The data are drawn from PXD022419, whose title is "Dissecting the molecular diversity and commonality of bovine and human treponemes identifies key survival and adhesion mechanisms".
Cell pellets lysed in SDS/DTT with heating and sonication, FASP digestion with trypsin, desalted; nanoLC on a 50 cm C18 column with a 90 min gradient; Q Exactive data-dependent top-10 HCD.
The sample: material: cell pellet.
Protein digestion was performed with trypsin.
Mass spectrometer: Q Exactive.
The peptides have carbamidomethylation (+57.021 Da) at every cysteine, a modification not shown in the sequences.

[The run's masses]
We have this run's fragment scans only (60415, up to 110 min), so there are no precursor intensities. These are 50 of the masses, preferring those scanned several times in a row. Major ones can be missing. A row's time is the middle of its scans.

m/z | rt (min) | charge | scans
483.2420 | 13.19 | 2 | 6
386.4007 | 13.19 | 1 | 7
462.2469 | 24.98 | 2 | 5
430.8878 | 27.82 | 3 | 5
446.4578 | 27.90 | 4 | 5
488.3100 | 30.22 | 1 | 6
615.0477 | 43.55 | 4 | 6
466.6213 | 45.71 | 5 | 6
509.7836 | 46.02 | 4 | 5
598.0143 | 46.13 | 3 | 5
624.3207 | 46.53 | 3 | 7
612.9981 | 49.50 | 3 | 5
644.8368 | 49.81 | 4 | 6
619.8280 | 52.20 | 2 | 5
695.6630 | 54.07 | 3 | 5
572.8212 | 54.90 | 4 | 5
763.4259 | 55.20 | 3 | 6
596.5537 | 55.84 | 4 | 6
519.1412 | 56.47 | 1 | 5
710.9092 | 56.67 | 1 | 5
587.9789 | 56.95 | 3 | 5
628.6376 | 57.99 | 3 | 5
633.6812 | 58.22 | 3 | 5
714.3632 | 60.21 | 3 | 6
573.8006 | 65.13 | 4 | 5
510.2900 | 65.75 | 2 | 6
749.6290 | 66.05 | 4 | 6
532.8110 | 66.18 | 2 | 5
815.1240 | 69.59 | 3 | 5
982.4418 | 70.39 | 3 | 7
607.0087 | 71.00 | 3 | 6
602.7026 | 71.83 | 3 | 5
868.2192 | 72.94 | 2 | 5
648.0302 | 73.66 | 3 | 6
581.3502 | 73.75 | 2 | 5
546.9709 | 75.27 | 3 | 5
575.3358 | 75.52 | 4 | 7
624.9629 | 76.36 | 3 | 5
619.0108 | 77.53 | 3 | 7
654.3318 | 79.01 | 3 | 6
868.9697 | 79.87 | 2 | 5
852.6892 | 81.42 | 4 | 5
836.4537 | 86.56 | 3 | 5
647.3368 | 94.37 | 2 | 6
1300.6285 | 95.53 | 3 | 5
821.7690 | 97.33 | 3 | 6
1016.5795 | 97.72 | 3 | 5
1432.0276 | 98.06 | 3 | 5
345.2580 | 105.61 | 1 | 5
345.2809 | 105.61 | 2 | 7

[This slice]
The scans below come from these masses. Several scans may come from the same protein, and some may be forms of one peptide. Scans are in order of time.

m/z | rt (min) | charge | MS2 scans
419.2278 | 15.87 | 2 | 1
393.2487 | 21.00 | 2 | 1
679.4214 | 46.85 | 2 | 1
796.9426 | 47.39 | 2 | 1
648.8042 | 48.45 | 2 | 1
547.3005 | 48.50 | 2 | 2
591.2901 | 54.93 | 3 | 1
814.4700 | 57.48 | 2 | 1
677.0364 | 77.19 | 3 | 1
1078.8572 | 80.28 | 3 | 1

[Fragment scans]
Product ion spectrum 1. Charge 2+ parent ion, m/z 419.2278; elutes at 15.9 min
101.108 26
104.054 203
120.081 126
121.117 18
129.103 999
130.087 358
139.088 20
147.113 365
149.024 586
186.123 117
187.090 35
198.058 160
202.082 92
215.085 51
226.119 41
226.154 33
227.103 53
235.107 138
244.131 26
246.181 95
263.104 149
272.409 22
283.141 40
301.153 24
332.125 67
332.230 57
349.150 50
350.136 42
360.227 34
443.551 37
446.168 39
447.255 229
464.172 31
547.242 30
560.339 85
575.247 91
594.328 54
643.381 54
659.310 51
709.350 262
Assignment: KDFSNVK (confidence 99%)
Marked peaks: y1 = 147.113; y2 = 246.181; y3 = 360.227; y4 = 447.255; y5 = 594.328; y6 = 709.350; b2 = 244.131; y1-H2O = 129.103; y1-NH3 = 130.087; b2-H2O = 226.119; b2-NH3 = 227.103; b5-NH3 = 575.247; a1 = 101.108; SNV-H2O internal = 283.141; SNV internal = 301.153; DFS-H2O internal = 332.125; FSN internal = 349.150; DFS internal = 350.136; imm F = 120.081

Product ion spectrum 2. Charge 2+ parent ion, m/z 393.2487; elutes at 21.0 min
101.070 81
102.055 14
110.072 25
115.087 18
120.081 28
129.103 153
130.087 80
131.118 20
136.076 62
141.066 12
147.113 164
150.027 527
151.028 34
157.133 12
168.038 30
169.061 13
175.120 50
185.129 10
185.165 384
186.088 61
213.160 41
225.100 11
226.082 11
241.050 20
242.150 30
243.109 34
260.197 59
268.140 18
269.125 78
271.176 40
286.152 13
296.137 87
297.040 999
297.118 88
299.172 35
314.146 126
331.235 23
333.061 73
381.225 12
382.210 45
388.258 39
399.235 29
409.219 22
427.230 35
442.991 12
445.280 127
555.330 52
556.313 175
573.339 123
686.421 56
Assignment: VIQGGAIK (confidence 99%)
Marked peaks: y1 = 147.113; y2 = 260.197; y3 = 331.235; y4 = 388.258; y5 = 445.280; y6 = 573.339; y7 = 686.421; b2 = 213.160; y1-H2O = 129.103; y1-NH3 = 130.087; y6-NH3 = 556.313; a2 = 185.165; GGA internal = 186.088; GAI internal = 242.150; QGG internal = 243.109; IQG internal = 299.172; QGGA internal = 314.146; imm Q = 101.070

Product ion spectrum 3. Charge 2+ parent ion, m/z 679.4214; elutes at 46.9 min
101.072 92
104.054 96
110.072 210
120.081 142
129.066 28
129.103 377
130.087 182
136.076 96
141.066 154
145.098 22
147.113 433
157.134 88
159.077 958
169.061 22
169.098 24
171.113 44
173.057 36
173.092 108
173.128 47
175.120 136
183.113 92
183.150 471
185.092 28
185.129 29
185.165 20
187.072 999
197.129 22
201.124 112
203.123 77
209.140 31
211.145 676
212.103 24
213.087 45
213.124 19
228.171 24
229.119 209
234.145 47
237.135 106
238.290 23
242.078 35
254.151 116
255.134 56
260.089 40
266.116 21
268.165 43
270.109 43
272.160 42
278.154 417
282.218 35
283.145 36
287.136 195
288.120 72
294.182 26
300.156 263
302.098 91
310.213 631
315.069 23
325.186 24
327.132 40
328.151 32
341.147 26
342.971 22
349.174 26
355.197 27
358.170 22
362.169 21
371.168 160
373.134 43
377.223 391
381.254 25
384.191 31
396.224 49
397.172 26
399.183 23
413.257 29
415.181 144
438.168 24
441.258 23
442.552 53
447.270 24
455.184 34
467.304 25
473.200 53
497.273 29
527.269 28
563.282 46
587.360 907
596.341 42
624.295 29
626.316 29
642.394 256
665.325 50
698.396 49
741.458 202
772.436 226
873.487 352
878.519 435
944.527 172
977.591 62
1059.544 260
Assignment: VAPLVHVGSPLIR (confidence 90%)
Marked peaks: y1 = 175.120; y6 = 642.394; y7 = 741.458; y8 = 878.519; y9 = 977.591; b2 = 171.113; b3 = 268.165; b4 = 381.254; imm H = 110.072
Likely co-fragmented peptide: DALDATGQPIVMK [z=2] - y1 = 147.113; b2 = 187.072; y2 = 278.154; b3 = 300.156; y3 = 377.223; b4 = 415.181; y5 = 587.360; y7 = 772.436; y8 = 873.487; y9 = 944.527

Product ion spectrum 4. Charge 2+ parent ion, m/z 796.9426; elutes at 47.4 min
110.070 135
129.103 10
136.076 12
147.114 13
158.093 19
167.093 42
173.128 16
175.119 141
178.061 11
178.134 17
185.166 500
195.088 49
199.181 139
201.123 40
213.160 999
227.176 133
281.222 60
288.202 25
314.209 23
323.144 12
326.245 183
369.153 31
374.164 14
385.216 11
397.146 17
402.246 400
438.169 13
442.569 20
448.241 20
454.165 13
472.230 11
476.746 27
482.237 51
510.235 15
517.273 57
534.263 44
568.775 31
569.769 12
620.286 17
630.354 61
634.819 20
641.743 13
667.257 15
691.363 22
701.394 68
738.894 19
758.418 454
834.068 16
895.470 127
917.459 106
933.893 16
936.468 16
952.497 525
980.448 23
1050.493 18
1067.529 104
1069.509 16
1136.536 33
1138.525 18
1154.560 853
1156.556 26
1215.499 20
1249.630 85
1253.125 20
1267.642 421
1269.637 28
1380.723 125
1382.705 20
Assignment: VLIISDGHGAIDNLR (confidence 99%)
Marked peaks: y1 = 175.119; y2 = 288.202; y3 = 402.246; y4 = 517.273; y5 = 630.354; y6 = 701.394; y7 = 758.418; y8 = 895.470; y8^2+ = 448.241; y9 = 952.497; y9^2+ = 476.746; y10 = 1067.529; y10^2+ = 534.263; y11 = 1154.560; y12 = 1267.642; y13 = 1380.723; b2 = 213.160; b3 = 326.245; y1-NH3 = 158.093; y3-NH3 = 385.216; y10-NH3 = 1050.493; y11-H2O = 1136.536; y11-H2O^2+ = 568.775; y12-H2O = 1249.630; y14-NH3^2+ = 738.894; a2 = 185.166; GH-CO internal = 167.093; IS-CO internal = 173.128; GH internal = 195.088; LI-CO internal = 199.181; IS internal = 201.123; LI internal = 227.176; IIS internal = 314.209; GHGA internal = 323.144; SDGH internal = 397.146; imm H = 110.070

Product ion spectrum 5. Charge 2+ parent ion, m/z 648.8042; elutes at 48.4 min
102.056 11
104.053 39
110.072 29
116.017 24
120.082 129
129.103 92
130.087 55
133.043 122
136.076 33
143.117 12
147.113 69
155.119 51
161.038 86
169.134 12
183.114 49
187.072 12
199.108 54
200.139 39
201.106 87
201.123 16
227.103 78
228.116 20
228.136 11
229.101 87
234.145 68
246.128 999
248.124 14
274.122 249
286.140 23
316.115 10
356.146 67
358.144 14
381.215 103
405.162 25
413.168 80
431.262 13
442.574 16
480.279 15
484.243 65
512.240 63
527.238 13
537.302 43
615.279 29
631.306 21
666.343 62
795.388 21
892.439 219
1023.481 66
Assignment: CIMPEEGVFSK (confidence 99%)
Marked peaks: y1 = 147.113; y2 = 234.145; y3 = 381.215; y4 = 480.279; y5 = 537.302; y6 = 666.343; y7 = 795.388; y8 = 892.439; y9 = 1023.481; y9^2+ = 512.240; b2 = 274.122; b3 = 405.162; y1-H2O = 129.103; y1-NH3 = 130.087; a1 = 133.043; a2 = 246.128; EG internal = 187.072; PE-CO internal = 199.108; MP-CO internal = 201.106; PE internal = 227.103; MP internal = 229.101; EGV internal = 286.140; EEG internal = 316.115; PEE internal = 356.146; MPE internal = 358.144; PEEG internal = 413.168; imm E = 102.056; imm M = 104.053; imm F = 120.082

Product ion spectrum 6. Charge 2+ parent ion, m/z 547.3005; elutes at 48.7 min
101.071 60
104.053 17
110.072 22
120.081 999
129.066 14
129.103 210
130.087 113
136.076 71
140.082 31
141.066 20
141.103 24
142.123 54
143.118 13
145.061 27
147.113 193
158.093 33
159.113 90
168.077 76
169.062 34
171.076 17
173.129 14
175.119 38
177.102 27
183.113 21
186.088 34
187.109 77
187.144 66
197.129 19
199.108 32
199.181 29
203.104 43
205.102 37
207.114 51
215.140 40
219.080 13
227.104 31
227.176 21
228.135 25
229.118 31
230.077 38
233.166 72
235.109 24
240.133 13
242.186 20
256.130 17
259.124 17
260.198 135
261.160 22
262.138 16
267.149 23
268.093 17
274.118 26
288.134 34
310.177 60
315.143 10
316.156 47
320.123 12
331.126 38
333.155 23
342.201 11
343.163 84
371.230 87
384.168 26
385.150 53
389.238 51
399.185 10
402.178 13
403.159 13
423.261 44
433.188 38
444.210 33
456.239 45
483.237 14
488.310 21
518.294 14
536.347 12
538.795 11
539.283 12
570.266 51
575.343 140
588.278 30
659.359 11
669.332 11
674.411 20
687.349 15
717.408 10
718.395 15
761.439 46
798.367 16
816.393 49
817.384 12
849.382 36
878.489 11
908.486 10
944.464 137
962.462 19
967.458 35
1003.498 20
Assignment: QGFSVSVELK (confidence 99%)
Marked peaks: y1 = 147.113; y2 = 260.198; y3 = 389.238; y4 = 488.310; y5 = 575.343; y6 = 674.411; y7 = 761.439; b2 = 186.088; b3 = 333.155; y1-H2O = 129.103; y1-NH3 = 130.087; y2-H2O = 242.186; y3-H2O = 371.230; b2-H2O = 168.077; b2-NH3 = 169.062; b3-H2O = 315.143; b4-H2O = 402.178; b4-NH3 = 403.159; b6-H2O = 588.278; b7-H2O = 687.349; b8-H2O = 816.393; a1 = 101.071; a2 = 158.093; SV-CO internal = 159.113; SV internal = 187.109; FS-CO internal = 207.114; VE internal = 229.118; FS internal = 235.109; VEL internal = 342.201; imm F = 120.081

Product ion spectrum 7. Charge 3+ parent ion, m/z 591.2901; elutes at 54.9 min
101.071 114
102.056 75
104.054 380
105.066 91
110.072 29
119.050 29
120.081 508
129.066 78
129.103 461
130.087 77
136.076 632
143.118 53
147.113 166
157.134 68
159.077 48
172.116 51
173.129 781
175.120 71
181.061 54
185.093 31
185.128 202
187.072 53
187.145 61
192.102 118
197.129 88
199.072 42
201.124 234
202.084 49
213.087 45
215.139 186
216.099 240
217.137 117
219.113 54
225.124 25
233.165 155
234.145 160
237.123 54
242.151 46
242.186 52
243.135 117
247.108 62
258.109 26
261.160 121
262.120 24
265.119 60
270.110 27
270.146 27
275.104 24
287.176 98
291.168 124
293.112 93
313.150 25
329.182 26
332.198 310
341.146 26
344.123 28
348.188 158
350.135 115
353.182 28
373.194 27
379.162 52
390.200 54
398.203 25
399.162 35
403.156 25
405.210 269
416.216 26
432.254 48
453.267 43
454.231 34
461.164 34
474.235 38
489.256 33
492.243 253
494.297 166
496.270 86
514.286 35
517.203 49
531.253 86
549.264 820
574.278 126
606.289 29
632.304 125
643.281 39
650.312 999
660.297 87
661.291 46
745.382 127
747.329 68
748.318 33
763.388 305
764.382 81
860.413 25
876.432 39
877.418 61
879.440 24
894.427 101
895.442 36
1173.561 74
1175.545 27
Assignment: SLSQYEGLMLTGSGGGSK (confidence 99%)
Marked peaks: y1 = 147.113; y2 = 234.145; y3 = 291.168; y4 = 348.188; y5 = 405.210; y6 = 492.243; y7 = 549.264; y8 = 650.312; b2 = 201.124; b4 = 416.216; y1-H2O = 129.103; y1-NH3 = 130.087; y6-H2O = 474.235; y7-H2O = 531.253; y8-H2O = 632.304; y9-H2O = 745.382; y9-H2O^2+ = 373.194; y10-H2O = 876.432; y10-NH3 = 877.418; b3-H2O = 270.146; b4-H2O = 398.203; b7-H2O = 747.329; b7-NH3 = 748.318; b8-H2O = 860.413; a2 = 173.129; TG internal = 159.077; EG internal = 187.072; LT-CO internal = 187.145; LT-H2O internal = 197.129; GSG internal = 202.084; LT internal = 215.139; SQ internal = 216.099; YE-CO internal = 265.119; YE-H2O internal = 275.104; YE internal = 293.112; LSQ internal = 329.182; YEG internal = 350.135; SQY internal = 379.162; imm Q = 101.071; imm E = 102.056; imm M = 104.054; imm Y = 136.076

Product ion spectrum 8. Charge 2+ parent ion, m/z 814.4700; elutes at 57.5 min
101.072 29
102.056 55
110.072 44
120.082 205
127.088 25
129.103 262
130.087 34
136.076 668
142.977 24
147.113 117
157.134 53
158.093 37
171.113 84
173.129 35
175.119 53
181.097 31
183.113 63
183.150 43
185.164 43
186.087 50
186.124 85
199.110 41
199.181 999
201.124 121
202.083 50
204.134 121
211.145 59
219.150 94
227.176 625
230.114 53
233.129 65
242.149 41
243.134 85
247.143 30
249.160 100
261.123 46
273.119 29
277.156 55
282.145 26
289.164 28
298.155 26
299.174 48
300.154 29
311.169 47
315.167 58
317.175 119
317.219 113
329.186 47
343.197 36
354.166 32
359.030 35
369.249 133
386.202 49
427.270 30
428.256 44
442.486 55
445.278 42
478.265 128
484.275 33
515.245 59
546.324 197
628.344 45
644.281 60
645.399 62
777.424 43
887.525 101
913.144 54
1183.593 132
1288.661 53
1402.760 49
Assignment: IIISNAELEVTQIGK (confidence 99%)
Marked peaks: y1 = 147.113; y2 = 204.134; y3 = 317.219; y4 = 445.278; y5 = 546.324; y6 = 645.399; y8 = 887.525; y12 = 1288.661; b2 = 227.176; y1-H2O = 129.103; y1-NH3 = 130.087; y2-H2O = 186.124; y4-H2O = 427.270; y4-NH3 = 428.256; a2 = 199.181; SNA internal = 273.119; QIG internal = 299.174; ISN internal = 315.167; TQI internal = 343.197; ISNA internal = 386.202; imm Q = 101.072; imm E = 102.056

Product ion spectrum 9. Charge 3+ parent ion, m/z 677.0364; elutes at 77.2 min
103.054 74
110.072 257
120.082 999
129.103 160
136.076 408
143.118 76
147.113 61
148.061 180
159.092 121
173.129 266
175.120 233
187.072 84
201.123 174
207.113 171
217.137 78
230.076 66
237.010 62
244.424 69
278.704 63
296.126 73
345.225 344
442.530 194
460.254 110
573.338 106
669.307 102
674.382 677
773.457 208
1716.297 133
Assignment: unassigned

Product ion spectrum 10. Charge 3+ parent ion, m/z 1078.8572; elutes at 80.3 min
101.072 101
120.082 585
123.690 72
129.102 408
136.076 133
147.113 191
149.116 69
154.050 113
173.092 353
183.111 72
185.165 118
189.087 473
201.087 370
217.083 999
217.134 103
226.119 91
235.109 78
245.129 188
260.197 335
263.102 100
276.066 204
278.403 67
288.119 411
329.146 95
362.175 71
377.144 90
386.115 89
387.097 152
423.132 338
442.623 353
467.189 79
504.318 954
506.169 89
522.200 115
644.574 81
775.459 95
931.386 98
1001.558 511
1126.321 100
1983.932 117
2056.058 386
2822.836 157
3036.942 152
Assignment: SEAEQCDFVIFGGDFAAFNKPETGLPFLK (confidence 90%)
Marked peaks: y1 = 147.113; y2 = 260.197; y4 = 504.318; y7 = 775.459; y9 = 1001.558; y19 = 2056.058; b2 = 217.083; b3 = 288.119; y1-H2O = 129.102; a2 = 189.087; EA-CO internal = 173.092; EA internal = 201.087; PF-CO internal = 217.134; DF-CO internal = 235.109; PF internal = 245.129; DF internal = 263.102; CD internal = 276.066; AEQ internal = 329.146; FGGD internal = 377.144; CDF internal = 423.132; CDFV internal = 522.200; imm Q = 101.072; imm F = 120.082

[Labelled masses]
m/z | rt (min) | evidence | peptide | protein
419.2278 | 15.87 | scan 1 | KDFSNVK | Lipoprotein (A0A0B7GXQ9)
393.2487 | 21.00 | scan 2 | VIQGGAIK | MOSC domain protein (A0A0B7GUE3)
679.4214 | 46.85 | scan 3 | VAPLVHVGSPLIR | Ser/Thr phosphatase family protein (A0A0B7GWH9)
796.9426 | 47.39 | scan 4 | VLIISDGHGAIDNLR | Ser/Thr phosphatase family protein (A0A0B7GWH9)
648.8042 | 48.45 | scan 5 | CIMPEEGVFSK | MOSC domain protein (A0A0B7GUE3)
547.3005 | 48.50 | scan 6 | QGFSVSVELK | Ser/Thr phosphatase family protein (A0A0B7GWH9)
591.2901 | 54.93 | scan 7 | SLSQYEGLMLTGSGGGSK | Ser/Thr phosphatase family protein (A0A0B7GWH9)
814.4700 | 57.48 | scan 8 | IIISNAELEVTQIGK | MOSC domain protein (A0A0B7GUE3)
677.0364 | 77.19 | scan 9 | not assigned | -
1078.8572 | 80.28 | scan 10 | SEAEQCDFVIFGGDFAAFNKPETGLPFLK | Ser/Thr phosphatase family protein (A0A0B7GWH9)

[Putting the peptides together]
- Scans 2, 5 and 8: 3 peptides of MOSC domain protein (FUT82_13405, A0A0B7GUE3, Treponema phagedenis). These scans cover residues 88-102 and 117-135 of its 146 residues.
- Scans 3, 4, 6, 7 and 10: 5 peptides of Ser/Thr phosphatase family protein (FUT82_10335, A0A0B7GWH9, Treponema phagedenis). These scans cover residues 3-17, 21-49, 84-101, 152-164 and 216-225 of its 227 residues.